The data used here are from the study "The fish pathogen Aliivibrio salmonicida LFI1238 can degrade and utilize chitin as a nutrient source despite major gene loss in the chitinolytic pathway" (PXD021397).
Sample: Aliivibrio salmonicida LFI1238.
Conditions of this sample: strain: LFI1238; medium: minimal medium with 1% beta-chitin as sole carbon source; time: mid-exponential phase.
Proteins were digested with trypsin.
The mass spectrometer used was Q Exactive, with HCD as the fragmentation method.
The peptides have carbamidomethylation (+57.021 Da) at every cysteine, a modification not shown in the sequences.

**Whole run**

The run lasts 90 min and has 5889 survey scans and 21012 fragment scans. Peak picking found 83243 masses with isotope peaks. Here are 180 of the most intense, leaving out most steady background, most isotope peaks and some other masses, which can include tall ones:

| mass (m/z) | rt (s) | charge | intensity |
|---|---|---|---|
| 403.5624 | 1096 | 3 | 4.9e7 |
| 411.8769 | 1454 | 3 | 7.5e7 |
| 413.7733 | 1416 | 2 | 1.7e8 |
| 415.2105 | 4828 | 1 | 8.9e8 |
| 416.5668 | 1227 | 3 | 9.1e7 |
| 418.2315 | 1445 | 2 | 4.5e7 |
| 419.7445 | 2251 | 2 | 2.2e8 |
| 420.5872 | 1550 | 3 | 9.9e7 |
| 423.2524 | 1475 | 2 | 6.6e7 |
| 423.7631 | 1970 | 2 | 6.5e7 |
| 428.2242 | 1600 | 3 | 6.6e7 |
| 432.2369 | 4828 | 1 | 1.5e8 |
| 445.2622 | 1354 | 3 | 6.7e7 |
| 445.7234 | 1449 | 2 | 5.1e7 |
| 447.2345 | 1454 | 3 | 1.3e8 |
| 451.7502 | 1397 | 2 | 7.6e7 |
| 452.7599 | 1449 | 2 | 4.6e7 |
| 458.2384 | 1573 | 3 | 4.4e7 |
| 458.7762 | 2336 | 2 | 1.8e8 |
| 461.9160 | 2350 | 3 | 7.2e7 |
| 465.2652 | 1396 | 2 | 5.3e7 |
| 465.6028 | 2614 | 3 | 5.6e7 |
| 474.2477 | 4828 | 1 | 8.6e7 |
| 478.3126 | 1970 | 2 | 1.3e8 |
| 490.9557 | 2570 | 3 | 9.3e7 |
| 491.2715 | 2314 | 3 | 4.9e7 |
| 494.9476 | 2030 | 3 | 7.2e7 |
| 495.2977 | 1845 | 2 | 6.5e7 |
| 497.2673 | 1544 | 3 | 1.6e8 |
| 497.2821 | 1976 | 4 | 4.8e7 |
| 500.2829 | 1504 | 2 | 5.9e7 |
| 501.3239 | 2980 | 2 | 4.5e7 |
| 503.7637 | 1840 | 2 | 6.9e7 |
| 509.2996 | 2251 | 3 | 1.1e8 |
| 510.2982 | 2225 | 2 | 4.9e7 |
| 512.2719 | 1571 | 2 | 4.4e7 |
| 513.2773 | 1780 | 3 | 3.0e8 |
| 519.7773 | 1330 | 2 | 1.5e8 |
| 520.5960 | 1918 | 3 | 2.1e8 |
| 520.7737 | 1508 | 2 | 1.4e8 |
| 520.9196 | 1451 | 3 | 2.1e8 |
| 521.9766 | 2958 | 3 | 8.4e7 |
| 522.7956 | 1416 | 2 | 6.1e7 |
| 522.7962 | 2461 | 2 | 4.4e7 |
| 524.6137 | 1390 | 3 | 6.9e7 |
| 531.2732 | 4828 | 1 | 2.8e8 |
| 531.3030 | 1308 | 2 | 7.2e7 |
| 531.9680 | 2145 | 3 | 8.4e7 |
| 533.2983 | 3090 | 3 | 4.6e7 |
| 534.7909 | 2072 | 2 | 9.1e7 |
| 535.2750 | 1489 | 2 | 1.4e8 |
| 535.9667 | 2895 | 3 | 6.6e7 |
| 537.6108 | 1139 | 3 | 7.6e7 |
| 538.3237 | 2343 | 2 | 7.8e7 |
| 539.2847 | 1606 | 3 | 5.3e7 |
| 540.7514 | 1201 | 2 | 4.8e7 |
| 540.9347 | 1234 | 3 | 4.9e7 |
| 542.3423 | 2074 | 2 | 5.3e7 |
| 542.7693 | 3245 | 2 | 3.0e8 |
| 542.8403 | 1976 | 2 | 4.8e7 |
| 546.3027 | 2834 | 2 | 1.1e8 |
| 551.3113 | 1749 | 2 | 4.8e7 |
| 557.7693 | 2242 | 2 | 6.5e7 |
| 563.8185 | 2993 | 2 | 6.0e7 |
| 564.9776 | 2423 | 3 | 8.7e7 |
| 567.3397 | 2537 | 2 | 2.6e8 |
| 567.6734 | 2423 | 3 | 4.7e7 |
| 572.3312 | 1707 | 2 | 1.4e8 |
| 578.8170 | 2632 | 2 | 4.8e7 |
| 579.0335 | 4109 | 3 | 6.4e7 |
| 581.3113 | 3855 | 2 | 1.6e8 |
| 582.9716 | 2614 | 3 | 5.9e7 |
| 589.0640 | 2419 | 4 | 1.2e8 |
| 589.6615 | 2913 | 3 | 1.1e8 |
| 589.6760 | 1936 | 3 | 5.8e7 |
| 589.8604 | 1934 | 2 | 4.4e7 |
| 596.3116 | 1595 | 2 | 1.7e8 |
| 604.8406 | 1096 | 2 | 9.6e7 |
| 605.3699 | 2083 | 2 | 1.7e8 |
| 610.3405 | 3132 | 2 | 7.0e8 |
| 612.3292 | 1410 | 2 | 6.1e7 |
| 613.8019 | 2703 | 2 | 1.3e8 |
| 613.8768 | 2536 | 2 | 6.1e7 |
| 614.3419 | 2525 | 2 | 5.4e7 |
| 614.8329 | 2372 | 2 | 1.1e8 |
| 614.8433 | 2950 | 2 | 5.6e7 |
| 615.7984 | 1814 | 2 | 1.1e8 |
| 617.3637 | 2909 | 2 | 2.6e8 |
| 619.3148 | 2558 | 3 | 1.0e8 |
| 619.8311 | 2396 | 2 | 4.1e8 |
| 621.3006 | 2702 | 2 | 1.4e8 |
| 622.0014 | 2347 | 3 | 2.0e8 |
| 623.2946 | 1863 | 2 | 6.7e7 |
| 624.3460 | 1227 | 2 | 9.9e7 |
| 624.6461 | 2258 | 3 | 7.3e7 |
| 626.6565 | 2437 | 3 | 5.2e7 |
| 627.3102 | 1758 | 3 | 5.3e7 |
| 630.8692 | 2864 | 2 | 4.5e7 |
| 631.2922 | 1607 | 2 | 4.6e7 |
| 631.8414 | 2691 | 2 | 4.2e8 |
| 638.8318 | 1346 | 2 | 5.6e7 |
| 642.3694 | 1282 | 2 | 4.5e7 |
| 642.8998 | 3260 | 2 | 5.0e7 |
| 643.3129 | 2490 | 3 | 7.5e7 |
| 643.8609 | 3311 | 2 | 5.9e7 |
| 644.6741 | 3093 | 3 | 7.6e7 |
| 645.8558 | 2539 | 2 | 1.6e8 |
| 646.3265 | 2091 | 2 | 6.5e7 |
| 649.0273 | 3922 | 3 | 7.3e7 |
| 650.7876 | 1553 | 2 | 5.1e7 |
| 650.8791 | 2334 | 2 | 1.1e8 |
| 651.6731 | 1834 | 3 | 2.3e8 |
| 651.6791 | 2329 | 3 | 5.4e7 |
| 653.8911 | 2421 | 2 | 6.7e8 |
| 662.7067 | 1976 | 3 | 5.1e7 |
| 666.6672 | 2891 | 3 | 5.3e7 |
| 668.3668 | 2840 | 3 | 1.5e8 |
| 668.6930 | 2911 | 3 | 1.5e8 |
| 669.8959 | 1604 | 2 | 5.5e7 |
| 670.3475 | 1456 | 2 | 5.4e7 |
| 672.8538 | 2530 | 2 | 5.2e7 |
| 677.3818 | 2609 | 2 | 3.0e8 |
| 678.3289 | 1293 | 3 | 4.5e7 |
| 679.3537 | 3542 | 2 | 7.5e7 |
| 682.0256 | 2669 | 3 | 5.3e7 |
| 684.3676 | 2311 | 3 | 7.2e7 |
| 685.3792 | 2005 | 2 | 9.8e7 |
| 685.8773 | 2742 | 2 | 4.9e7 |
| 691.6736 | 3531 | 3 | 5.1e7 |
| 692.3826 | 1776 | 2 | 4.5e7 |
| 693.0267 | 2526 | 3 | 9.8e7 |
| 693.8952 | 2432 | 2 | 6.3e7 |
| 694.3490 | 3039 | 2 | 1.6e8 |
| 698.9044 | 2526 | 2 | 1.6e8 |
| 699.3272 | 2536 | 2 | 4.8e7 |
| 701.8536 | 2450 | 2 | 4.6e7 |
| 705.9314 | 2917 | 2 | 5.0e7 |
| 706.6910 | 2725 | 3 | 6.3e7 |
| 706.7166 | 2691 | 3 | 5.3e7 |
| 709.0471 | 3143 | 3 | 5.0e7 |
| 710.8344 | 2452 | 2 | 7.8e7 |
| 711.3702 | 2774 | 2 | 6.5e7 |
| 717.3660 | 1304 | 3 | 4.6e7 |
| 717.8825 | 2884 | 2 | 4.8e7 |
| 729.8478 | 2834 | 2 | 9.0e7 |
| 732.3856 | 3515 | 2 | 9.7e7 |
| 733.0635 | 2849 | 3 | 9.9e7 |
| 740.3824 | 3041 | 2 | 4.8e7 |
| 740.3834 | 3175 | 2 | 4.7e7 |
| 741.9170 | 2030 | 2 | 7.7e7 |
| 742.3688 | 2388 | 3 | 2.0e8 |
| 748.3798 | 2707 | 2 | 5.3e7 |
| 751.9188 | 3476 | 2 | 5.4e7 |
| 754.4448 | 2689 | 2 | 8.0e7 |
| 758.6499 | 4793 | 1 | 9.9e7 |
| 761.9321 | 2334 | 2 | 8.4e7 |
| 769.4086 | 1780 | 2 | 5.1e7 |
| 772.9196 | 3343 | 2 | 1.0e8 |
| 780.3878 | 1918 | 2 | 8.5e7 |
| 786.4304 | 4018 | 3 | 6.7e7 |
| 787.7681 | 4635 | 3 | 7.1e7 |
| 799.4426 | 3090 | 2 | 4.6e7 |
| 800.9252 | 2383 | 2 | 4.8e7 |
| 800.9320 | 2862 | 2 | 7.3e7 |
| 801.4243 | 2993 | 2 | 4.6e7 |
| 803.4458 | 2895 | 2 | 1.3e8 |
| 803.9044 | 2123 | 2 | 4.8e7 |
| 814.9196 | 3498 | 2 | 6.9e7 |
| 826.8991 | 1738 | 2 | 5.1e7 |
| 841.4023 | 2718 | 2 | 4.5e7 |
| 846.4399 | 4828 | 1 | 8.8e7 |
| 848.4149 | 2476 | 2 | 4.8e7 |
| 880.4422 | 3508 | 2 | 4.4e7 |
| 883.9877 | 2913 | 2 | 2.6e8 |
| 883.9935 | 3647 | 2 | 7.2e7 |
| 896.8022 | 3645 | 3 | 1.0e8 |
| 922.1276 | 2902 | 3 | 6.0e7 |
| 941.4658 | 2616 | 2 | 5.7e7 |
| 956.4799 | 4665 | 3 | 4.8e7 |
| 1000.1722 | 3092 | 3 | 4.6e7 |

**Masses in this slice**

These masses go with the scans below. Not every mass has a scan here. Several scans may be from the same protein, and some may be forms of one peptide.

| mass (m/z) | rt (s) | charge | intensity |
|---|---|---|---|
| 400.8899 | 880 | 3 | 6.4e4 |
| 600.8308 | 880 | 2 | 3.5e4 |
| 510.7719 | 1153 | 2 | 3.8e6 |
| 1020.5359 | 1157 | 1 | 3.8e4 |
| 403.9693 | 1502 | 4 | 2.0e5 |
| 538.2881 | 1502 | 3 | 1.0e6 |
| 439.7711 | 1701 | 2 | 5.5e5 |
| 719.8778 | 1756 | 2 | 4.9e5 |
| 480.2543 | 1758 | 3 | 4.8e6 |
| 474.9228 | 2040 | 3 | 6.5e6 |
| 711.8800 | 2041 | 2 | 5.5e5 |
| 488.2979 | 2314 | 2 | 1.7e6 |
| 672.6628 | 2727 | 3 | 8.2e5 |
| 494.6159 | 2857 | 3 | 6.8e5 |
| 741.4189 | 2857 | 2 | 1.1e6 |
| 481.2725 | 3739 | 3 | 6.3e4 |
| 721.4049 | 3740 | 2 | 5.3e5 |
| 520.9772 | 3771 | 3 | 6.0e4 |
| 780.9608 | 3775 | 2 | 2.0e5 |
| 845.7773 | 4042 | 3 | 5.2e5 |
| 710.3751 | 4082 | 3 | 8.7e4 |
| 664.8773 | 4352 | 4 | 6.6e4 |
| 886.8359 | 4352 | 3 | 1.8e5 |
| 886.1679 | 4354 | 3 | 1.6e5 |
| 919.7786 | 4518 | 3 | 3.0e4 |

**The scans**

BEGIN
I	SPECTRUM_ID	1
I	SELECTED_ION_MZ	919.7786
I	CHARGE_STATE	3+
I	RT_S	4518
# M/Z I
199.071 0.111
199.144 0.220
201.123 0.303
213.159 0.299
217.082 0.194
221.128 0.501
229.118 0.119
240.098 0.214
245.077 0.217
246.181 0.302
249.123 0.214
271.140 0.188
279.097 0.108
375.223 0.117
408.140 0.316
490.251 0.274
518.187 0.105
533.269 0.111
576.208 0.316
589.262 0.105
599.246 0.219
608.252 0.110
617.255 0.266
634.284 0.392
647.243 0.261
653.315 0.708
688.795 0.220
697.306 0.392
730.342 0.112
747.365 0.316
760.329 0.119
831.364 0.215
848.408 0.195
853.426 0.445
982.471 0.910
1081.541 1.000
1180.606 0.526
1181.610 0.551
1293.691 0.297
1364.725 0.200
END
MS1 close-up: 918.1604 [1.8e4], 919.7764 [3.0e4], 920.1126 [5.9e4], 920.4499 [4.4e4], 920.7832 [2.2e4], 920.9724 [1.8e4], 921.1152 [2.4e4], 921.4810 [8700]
Ions assigned:
ion	m/z
y9	1081.541
y8	982.471
y5	653.315
y10 13C	1181.610
y10	1180.606
a2	221.128
y7	853.426
b6	634.284
b7	747.365
int YDE	408.140
int SI	201.123
y2	246.181
int VI	213.159
y11	1293.691
y4	490.251
b6-NH3	617.255
int VV	199.144
int DE	245.077
b2	249.123
y12	1364.725
int SE	217.082
int NGV	271.140
int VE	229.118
y3	375.223
b7-NH3	730.342
int SE-H2O	199.071
int YD	279.097
b5-NH3	518.187
Potential peptides:
- TFDNGVICASEQAAIVVESIYDEVK [very high, 99%]
Protein: Aldehyde-alcohol dehydrogenase (adhE, B6ENP6)

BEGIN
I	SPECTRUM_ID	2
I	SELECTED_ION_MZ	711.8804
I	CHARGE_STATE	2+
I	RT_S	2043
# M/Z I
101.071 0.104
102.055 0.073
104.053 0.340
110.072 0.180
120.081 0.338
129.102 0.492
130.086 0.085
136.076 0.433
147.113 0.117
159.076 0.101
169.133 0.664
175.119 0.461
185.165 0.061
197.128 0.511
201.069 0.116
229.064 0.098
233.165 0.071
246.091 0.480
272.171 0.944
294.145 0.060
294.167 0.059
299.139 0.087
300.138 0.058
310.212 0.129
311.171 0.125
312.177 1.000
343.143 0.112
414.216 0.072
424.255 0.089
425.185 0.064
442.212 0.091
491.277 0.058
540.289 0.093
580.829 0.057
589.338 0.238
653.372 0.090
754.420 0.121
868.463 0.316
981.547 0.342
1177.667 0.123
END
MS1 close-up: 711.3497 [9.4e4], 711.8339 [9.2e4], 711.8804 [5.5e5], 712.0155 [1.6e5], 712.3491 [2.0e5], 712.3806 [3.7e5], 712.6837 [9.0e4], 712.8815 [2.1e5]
Ions assigned:
ion	m/z
y2	312.177
int PV-CO	169.133
int PV	197.128
b2	246.091
y1	175.119
y8	981.547
Imm-M	104.053
y7	868.463
y10²⁺	589.338
Imm-H	110.072
int PVI	310.212
int NPV	311.171
y10	1177.667
y6	754.420
b3	343.143
b2-NH3	229.064
y4	540.289
b4	442.212
y5	653.372
int NPVI	424.255
a4	414.216
b4-NH3	425.185
y2-H2O	294.167
y8²⁺	491.277
y10-NH3²⁺	580.829
Potential peptides:
- MNPVINTILDHR [very high, 99%]
Protein: NADPH-flavin oxidoreductase (frp, B6EPX0)

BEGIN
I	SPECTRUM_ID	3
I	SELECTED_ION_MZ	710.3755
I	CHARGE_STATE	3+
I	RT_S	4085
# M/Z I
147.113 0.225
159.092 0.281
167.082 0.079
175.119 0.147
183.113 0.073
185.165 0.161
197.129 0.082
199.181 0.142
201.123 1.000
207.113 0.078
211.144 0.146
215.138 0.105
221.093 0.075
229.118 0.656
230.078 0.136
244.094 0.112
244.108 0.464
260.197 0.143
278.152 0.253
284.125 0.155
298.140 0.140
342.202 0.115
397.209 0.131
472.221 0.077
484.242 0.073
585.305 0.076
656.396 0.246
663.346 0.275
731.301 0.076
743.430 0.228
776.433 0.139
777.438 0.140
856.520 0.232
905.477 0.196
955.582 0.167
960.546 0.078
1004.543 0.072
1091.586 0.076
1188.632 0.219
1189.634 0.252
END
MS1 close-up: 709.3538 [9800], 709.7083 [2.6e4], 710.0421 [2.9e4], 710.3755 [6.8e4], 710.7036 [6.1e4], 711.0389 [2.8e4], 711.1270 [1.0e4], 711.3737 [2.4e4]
Ions assigned:
ion	m/z
a2	201.123
b2	229.118
int GW	244.108
Imm-W	159.092
y6	663.346
y2	278.152
y11 13C	1189.634
y1	147.113
y11	1188.632
y8	905.477
y7 13C	777.438
y7	776.433
b3	342.202
int DQ	244.094
int GWID	472.221
b5	585.305
y10	1091.586
y9	1004.543
Potential peptides:
- DIIGWIDQPSVELSNALMK [high, 90%]
Protein: Aldehyde-alcohol dehydrogenase (adhE, B6ENP6)

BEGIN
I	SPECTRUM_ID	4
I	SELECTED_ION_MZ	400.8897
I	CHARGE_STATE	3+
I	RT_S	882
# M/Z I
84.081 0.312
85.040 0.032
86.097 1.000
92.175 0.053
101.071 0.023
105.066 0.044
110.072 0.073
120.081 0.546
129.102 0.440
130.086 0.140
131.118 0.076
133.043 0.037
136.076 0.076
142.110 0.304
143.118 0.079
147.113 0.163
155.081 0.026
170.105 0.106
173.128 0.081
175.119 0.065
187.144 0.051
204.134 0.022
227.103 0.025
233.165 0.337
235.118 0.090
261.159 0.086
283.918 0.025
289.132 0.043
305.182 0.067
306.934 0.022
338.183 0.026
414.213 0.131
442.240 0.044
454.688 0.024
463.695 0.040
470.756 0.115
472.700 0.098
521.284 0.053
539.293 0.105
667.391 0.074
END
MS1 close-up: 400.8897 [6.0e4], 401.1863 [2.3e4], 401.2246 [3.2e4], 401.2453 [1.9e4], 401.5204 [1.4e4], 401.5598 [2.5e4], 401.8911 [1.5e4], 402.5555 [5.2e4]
Ions assigned:
ion	m/z
Imm-L/I	86.097
Imm-F	120.081
y1-H2O	129.102
a2	233.165
Imm-K-NH3	84.081
y1	147.113
y1-NH3	130.086
y7²⁺	414.213
y8²⁺	470.756
y5	539.293
int PH	235.118
b2	261.159
y6	667.391
Imm-H	110.072
y3	305.182
y5-H2O	521.284
y4	442.240
int CK	289.132
Imm-C(cam)	133.043
y2	204.134
Potential peptides:
- LFLCKPHTGK [very high, 99%]
Protein: RNA psedouridine synthase (VSAL_I1142, B6EJ96)

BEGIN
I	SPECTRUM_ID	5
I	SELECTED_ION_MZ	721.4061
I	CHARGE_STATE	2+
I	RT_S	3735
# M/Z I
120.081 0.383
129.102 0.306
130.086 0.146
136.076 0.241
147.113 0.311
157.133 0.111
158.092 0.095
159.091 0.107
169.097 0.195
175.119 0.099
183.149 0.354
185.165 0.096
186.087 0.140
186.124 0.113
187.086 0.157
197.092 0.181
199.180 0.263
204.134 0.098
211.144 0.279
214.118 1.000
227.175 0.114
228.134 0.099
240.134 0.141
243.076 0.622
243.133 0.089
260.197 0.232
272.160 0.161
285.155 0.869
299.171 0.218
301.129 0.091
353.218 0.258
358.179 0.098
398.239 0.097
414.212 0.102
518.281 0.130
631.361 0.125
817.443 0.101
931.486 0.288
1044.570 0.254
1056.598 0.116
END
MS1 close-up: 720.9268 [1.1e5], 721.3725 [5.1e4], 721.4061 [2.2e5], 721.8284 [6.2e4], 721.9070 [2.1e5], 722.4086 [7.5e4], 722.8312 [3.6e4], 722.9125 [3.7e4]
Ions assigned:
ion	m/z
b2	214.118
b3	285.155
y1	147.113
y1-H2O	129.102
y7	931.486
int LL-CO	199.180
y8	1044.570
y2	260.197
int NAL	299.171
b2-NH3	197.092
y1-NH3	130.086
int NA	186.087
y4	518.281
y5	631.361
int LL	227.175
a2	186.124
Imm-W	159.091
int LNW	414.212
y6	817.443
int LN	228.134
b4	398.239
int NA-CO	158.092
int NW	301.129
int LE	243.133
Potential peptides:
- VNALLNWLEELK [very high, 99%]
Protein: Aldehyde-alcohol dehydrogenase (adhE, B6ENP6)

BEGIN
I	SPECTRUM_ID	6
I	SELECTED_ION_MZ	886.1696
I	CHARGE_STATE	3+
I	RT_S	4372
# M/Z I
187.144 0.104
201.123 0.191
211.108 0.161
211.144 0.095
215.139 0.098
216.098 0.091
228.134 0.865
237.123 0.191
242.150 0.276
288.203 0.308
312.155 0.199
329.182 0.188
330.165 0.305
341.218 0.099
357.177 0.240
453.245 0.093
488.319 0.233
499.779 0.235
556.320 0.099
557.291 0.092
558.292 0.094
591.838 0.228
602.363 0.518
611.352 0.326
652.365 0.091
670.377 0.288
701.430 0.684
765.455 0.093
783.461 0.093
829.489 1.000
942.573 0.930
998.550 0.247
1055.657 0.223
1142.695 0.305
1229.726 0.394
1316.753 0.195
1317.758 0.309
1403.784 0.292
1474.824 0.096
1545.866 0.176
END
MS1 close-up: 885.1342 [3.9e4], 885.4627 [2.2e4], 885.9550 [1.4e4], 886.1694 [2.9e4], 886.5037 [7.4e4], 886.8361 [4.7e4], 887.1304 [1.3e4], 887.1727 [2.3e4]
Ions assigned:
ion	m/z
y7	829.489
y8	942.573
b2	228.134
y6	701.430
y5	602.363
y11	1229.726
y12 13C	1317.758
y2	288.203
y10	1142.695
int LDT	330.165
y13	1403.784
b6	670.377
int QL	242.150
b10	998.550
int QLD	357.177
y4	488.319
y9	1055.657
int LDT-H2O	312.155
y12	1316.753
int IS	201.123
int ISAG	329.182
y15	1545.866
b2-NH3	211.108
int TI-CO	187.144
b3	341.218
int TI	215.139
y14	1474.824
b7	783.461
b7-H2O	765.455
b5	557.291
b6-H2O	652.365
int SAG	216.098
Potential peptides:
- VQLDTIISAGIAASSSSLLQVNSIIR [very high, 99%]
Protein: NADPH-flavin oxidoreductase (frp, B6EPX0)

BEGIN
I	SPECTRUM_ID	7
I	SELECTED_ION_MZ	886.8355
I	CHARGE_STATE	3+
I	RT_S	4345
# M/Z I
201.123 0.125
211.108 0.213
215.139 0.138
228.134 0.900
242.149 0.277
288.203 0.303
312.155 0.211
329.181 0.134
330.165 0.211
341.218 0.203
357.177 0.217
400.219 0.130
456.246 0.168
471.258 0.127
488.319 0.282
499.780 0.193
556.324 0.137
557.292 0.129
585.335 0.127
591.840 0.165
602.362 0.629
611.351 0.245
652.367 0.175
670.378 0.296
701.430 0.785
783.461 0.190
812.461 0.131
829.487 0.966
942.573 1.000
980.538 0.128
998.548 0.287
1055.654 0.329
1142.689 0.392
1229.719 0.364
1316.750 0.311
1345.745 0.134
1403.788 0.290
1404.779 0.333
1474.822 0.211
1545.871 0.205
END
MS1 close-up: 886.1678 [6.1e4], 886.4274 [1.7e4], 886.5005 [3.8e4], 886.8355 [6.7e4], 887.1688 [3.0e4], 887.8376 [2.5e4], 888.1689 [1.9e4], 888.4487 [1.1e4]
Ions assigned:
ion	m/z
y8	942.573
y7	829.487
b2	228.134
y6	701.430
y5	602.362
y10	1142.689
y11	1229.719
y9	1055.654
y12	1316.750
y2	288.203
b6	670.378
y13	1403.788
b10	998.548
y4	488.319
int QL	242.149
int QLD	357.177
b2-NH3	211.108
int LDT-H2O	312.155
y14	1474.822
int LDT	330.165
y15	1545.871
b3	341.218
b7	783.461
b6-H2O	652.367
b4	456.246
int TI	215.139
int ISAG	329.181
y7-NH3	812.461
b5	557.292
b10-H2O	980.538
y5-NH3	585.335
int IS	201.123
Potential peptides:
- VQLDTIISAGIAASSSSLLQVNSIIR picked at isotope +2 [very high, 99%]
Protein: NADPH-flavin oxidoreductase (frp, B6EPX0)

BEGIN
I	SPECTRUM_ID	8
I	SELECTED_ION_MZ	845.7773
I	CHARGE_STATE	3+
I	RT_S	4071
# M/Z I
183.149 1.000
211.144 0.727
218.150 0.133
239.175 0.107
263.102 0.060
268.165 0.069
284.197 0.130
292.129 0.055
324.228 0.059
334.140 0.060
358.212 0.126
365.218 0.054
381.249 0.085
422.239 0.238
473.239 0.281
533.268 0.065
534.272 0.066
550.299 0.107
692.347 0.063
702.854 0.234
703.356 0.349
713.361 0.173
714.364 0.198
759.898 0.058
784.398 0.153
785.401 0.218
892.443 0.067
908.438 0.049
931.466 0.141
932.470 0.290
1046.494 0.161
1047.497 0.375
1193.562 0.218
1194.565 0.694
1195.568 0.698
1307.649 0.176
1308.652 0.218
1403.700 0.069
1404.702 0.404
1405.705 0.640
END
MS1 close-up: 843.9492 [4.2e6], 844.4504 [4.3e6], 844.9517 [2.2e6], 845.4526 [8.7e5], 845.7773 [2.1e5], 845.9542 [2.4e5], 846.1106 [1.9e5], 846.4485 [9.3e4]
Ions assigned:
ion	m/z
y13 13C	1405.705
y13	1404.702
y13²⁺ 13C	703.356
y13²⁺	702.854
y12 13C	1308.652
y12	1307.649
b2	263.102
Potential peptides:
- FDDVVVATGVKPRAPTLEGSDHPK [very low, 35%]
Protein: 2,4-dienoyl-CoA reductase [NADPH] (fadH, B6EIH3), if the peptide is right

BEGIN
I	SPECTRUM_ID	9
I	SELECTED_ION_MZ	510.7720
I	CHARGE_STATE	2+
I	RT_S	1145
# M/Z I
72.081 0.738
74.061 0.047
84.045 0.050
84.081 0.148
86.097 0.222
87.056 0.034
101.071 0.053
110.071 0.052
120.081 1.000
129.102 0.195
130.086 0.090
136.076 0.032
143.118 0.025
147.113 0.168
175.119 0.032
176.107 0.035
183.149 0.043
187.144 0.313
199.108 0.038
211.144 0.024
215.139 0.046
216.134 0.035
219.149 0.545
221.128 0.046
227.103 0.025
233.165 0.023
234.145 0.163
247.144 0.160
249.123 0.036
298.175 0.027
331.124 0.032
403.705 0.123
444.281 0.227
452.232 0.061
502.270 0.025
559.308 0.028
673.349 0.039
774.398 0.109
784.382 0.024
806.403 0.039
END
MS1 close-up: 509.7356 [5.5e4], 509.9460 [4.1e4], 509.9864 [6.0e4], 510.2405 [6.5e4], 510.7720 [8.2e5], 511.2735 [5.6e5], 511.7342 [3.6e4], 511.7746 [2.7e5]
Ions assigned:
ion	m/z
Imm-F	120.081
Imm-V	72.081
a2	219.149
y4	444.281
Imm-L/I	86.097
y1-H2O	129.102
y1	147.113
y2	234.145
b2	247.144
Imm-K-NH3	84.081
y7	774.398
y1-NH3	130.086
y8-H2O²⁺	452.232
Imm-T	74.061
int FT-CO	221.128
int PI-CO	183.149
y6	673.349
int FT	249.123
y2-H2O	216.134
Imm-N	87.056
int TND	331.124
y5	559.308
int PIS	298.175
int PI	211.144
Potential peptides:
- VFTNDPISK [very high, 99%]
Protein: NADPH-flavin oxidoreductase (frp, B6EPX0)

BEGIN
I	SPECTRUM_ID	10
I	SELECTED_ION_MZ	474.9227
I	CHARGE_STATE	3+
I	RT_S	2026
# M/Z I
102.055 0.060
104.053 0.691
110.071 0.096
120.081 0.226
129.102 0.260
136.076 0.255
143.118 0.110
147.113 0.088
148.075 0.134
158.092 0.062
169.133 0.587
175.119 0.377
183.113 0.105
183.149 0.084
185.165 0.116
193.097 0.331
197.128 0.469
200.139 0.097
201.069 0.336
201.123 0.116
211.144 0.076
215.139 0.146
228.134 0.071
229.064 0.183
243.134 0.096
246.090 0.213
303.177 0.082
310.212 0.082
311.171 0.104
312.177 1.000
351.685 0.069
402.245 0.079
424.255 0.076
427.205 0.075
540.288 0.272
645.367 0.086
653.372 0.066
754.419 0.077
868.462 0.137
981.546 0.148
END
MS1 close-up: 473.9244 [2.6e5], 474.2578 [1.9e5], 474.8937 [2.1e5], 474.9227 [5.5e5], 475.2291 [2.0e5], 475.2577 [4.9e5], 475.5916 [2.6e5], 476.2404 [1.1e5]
Same neutral mass as scan 2, at another charge and at about the same time. Recurring here: scan 2's b2, y1, y2, y4, y5, y6, y7 and y8.
Ions assigned:
ion	m/z
y2	312.177
Imm-M	104.053
int PV-CO	169.133
int PV	197.128
y1	175.119
y4	540.288
b2	246.090
b2-NH3	229.064
y8	981.546
int TI	215.139
y7	868.462
int NPV	311.171
int IN-CO	200.139
Imm-H	110.071
int PVI	310.212
y6	754.419
int NPVI	424.255
y3	427.205
int IN	228.134
y5	653.372
y1-NH3	158.092
Potential peptides:
- MNPVINTILDHR [very high, 99%]
Protein: NADPH-flavin oxidoreductase (frp, B6EPX0)

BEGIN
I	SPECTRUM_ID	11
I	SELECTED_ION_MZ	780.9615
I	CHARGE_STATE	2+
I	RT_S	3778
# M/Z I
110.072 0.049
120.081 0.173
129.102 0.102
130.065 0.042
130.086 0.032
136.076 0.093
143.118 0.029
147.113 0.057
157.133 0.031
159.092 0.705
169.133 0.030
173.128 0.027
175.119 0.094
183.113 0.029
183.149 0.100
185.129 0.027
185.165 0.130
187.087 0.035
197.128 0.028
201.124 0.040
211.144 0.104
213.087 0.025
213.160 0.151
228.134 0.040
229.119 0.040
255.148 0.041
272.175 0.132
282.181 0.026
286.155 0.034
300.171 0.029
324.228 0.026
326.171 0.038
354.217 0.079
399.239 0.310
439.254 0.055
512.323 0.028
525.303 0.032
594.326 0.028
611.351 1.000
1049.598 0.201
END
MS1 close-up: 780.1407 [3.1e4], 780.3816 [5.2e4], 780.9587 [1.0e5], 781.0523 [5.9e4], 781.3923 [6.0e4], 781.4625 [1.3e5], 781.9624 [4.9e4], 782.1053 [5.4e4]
Ions assigned:
ion	m/z
y5	611.351
Imm-W	159.092
b3	399.239
y9	1049.598
b2	213.160
int WI-CO	272.175
a2	185.165
int IP	211.144
int IP-CO	183.149
y1	175.119
int PLID	439.254
int ID	229.119
int ID-CO	201.124
int IDP	326.171
int VW	286.155
y9²⁺	525.303
int WI	300.171
y5-NH3	594.326
b4	512.323
int IPL	324.228
int DP	213.087
Potential peptides:
- LVWIPLIDPPLER [high, 90%]
Protein: Transcriptional regulator, LysR-family (VSAL_I0879, B6EHY5)

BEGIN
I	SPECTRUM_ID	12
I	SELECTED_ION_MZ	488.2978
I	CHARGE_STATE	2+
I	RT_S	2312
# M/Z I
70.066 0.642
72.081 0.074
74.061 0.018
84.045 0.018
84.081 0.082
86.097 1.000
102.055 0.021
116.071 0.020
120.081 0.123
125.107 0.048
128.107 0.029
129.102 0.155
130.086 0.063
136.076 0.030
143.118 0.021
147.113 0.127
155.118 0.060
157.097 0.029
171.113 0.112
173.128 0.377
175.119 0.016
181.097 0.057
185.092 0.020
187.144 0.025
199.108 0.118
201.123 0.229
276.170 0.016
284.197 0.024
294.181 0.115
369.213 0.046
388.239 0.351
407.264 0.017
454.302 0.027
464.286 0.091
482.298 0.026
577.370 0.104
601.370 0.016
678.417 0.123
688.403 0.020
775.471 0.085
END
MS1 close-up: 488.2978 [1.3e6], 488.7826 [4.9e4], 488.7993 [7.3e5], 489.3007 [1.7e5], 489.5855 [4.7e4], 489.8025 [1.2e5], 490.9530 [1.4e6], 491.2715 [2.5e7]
Ions assigned:
ion	m/z
Imm-L/I	86.097
Imm-P	70.066
a2	173.128
y7²⁺	388.239
b2	201.123
y1-H2O	129.102
y1	147.113
y6	678.417
Imm-F	120.081
int PT	199.108
y2	294.181
int LG	171.113
y5	577.370
y4	464.286
y7	775.471
Imm-K-NH3	84.081
y1-NH3	130.086
int PT-H2O	181.097
int PTLG	369.213
int SP-CO	157.097
int PTLGL	482.298
int LGL	284.197
int LG-CO	143.118
int SP	185.092
Imm-T	74.061
y3	407.264
y2-H2O	276.170
Potential peptides:
- LSPTLGLFK [very high, 99%]
Protein: Aldehyde-alcohol dehydrogenase (adhE, B6ENP6)

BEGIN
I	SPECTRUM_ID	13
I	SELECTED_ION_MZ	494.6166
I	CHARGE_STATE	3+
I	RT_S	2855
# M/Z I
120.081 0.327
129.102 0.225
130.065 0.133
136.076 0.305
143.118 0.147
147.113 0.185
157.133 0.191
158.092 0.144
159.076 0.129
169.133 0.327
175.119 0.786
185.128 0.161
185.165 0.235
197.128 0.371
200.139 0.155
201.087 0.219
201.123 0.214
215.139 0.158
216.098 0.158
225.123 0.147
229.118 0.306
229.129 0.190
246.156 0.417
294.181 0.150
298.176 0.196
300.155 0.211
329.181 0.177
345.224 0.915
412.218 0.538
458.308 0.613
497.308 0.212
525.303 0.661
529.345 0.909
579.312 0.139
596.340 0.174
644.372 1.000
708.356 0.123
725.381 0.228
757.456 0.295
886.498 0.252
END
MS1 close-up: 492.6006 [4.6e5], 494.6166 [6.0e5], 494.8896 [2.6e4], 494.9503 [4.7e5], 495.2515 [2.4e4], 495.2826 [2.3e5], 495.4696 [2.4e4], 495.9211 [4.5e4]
Ions assigned:
ion	m/z
y6	644.372
y3	345.224
y5	529.345
y1	175.119
b5	525.303
y4	458.308
b4	412.218
y2	246.156
b2	197.128
a2	169.133
int LD	229.118
y7	757.456
y8	886.498
b7	725.381
int AE	201.087
int VT	201.123
a5	497.308
int LDA	300.155
b3	298.176
int LA-CO	157.133
y2-NH3	229.129
int TNL	329.181
b6	596.340
int LA	185.128
int TN	216.098
y1-NH3	158.092
b6-NH3	579.312
b7-NH3	708.356
Potential peptides:
- PVTNLAELDALVAR [very high, 99%]
Protein: Aldehyde-alcohol dehydrogenase (adhE, B6ENP6)

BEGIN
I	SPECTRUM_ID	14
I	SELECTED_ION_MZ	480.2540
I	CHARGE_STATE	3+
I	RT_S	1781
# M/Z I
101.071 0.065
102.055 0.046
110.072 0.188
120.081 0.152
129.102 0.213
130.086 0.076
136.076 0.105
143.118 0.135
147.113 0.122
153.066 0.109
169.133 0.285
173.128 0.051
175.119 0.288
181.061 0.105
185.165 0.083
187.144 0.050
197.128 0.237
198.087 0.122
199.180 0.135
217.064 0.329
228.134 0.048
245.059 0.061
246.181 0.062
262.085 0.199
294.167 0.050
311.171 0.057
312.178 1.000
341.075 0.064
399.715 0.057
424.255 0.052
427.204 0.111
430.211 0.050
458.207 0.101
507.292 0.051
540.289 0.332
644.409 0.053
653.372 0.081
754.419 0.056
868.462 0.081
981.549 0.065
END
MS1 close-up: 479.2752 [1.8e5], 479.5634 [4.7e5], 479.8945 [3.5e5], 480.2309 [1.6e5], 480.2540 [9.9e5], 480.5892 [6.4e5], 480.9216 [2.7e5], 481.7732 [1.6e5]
Compared with scan 10, this peptide measures about 15.99 Da heavier. Recurring here: that scan's y1, y2, y3, y4, y5, y6, y7 and y8. Moved by the same mass: scan 10's b2 to 262.085.
Ions assigned:
ion	m/z
y2	312.178
y4	540.289
y1	175.119
int PV-CO	169.133
int PV	197.128
b2	262.085
Imm-H	110.072
b2-CH4SO	198.087
y3	427.204
b4	458.207
y7	868.462
y5	653.372
y8	981.549
b2-NH3	245.059
int NPV	311.171
y6	754.419
int NPVI	424.255
b5-CH4SO	507.292
a4	430.211
y2-H2O	294.167
int IN	228.134
Potential peptides:
- M[+15.9949]NPVINTILDHR [very high, 99%]
Protein: NADPH-flavin oxidoreductase (frp, B6EPX0)

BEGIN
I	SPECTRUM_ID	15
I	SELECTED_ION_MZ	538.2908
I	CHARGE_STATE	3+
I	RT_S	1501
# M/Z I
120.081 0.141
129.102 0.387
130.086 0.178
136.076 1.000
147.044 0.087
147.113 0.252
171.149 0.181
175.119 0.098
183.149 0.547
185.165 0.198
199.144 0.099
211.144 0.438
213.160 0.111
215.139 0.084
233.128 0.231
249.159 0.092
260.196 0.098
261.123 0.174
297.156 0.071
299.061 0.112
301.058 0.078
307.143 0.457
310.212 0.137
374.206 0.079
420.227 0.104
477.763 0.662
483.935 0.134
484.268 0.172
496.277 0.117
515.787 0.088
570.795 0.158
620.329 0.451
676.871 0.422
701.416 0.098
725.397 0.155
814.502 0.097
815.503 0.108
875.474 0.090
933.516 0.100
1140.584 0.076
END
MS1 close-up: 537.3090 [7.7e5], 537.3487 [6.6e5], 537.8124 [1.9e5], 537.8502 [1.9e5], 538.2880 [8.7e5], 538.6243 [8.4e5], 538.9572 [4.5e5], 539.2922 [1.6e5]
Ions assigned:
ion	m/z
Imm-Y	136.076
y6	620.329
y12²⁺	676.871
y1-H2O	129.102
y1	147.113
a2	233.128
y1-NH3	130.086
b2	261.123
y13³⁺ 13C	484.268
y13²⁺	725.397
y13³⁺	483.935
b3	374.206
Potential peptides:
- YPIYTIKNGIDTSK [high, 90%]
Protein: Glycosyl transferase (VSAL_II0297, B6EQS3)

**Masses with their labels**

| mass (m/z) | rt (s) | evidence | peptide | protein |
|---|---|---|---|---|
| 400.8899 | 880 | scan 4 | LFLCKPHTGK | RNA psedouridine synthase (B6EJ96) |
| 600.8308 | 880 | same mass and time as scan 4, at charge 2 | LFLCKPHTGK | RNA psedouridine synthase (B6EJ96) |
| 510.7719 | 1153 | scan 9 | VFTNDPISK | frp |
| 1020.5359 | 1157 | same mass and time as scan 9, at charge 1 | VFTNDPISK | frp |
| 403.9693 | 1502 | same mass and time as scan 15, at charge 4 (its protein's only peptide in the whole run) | YPIYTIKNGIDTSK | Glycosyl transferase (B6EQS3) (rests on one peptide) |
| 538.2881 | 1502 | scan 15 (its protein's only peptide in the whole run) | YPIYTIKNGIDTSK | Glycosyl transferase (B6EQS3) (rests on one peptide) |
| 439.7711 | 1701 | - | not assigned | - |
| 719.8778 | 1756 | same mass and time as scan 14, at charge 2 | M[+15.9949]NPVINTILDHR | frp |
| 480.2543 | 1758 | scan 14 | M[+15.9949]NPVINTILDHR | frp |
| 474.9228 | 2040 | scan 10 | MNPVINTILDHR | frp |
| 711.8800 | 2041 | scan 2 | MNPVINTILDHR | frp |
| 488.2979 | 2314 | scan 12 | LSPTLGLFK | adhE |
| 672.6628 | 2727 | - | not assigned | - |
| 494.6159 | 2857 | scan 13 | PVTNLAELDALVAR | adhE |
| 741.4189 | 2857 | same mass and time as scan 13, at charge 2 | PVTNLAELDALVAR | adhE |
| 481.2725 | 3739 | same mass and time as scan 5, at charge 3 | VNALLNWLEELK | adhE |
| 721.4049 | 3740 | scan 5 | VNALLNWLEELK | adhE |
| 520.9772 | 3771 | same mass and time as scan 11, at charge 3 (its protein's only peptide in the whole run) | LVWIPLIDPPLER | Transcriptional regulator, LysR-family (B6EHY5) (rests on one peptide) |
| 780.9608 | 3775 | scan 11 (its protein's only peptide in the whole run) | LVWIPLIDPPLER | Transcriptional regulator, LysR-family (B6EHY5) (rests on one peptide) |
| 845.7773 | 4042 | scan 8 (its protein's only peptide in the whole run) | FDDVVVATGVKPRAPTLEGSDHPK (only a guess) | fadH, if the peptide is right (rests on one peptide) |
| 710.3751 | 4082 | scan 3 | DIIGWIDQPSVELSNALMK | adhE |
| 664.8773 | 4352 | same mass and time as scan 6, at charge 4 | VQLDTIISAGIAASSSSLLQVNSIIR | frp |
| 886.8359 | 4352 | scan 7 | VQLDTIISAGIAASSSSLLQVNSIIR picked at isotope +2 | frp |
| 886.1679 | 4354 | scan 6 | VQLDTIISAGIAASSSSLLQVNSIIR | frp |
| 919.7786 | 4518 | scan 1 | TFDNGVICASEQAAIVVESIYDEVK | adhE |

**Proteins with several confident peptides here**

- Scans 1, 3, 5, 12 and 13: 5 peptides of Aldehyde-alcohol dehydrogenase (adhE, B6ENP6). These scans cover residues 2-15, 165-183, 239-263, 337-345 and 791-802 of its 883 residues.
- Scans 2, 6, 7, 9, 10 and 14: 3 peptides of NADPH-flavin oxidoreductase (frp, B6EPX0). These scans cover residues 1-12 and 16-50 of its 240 residues.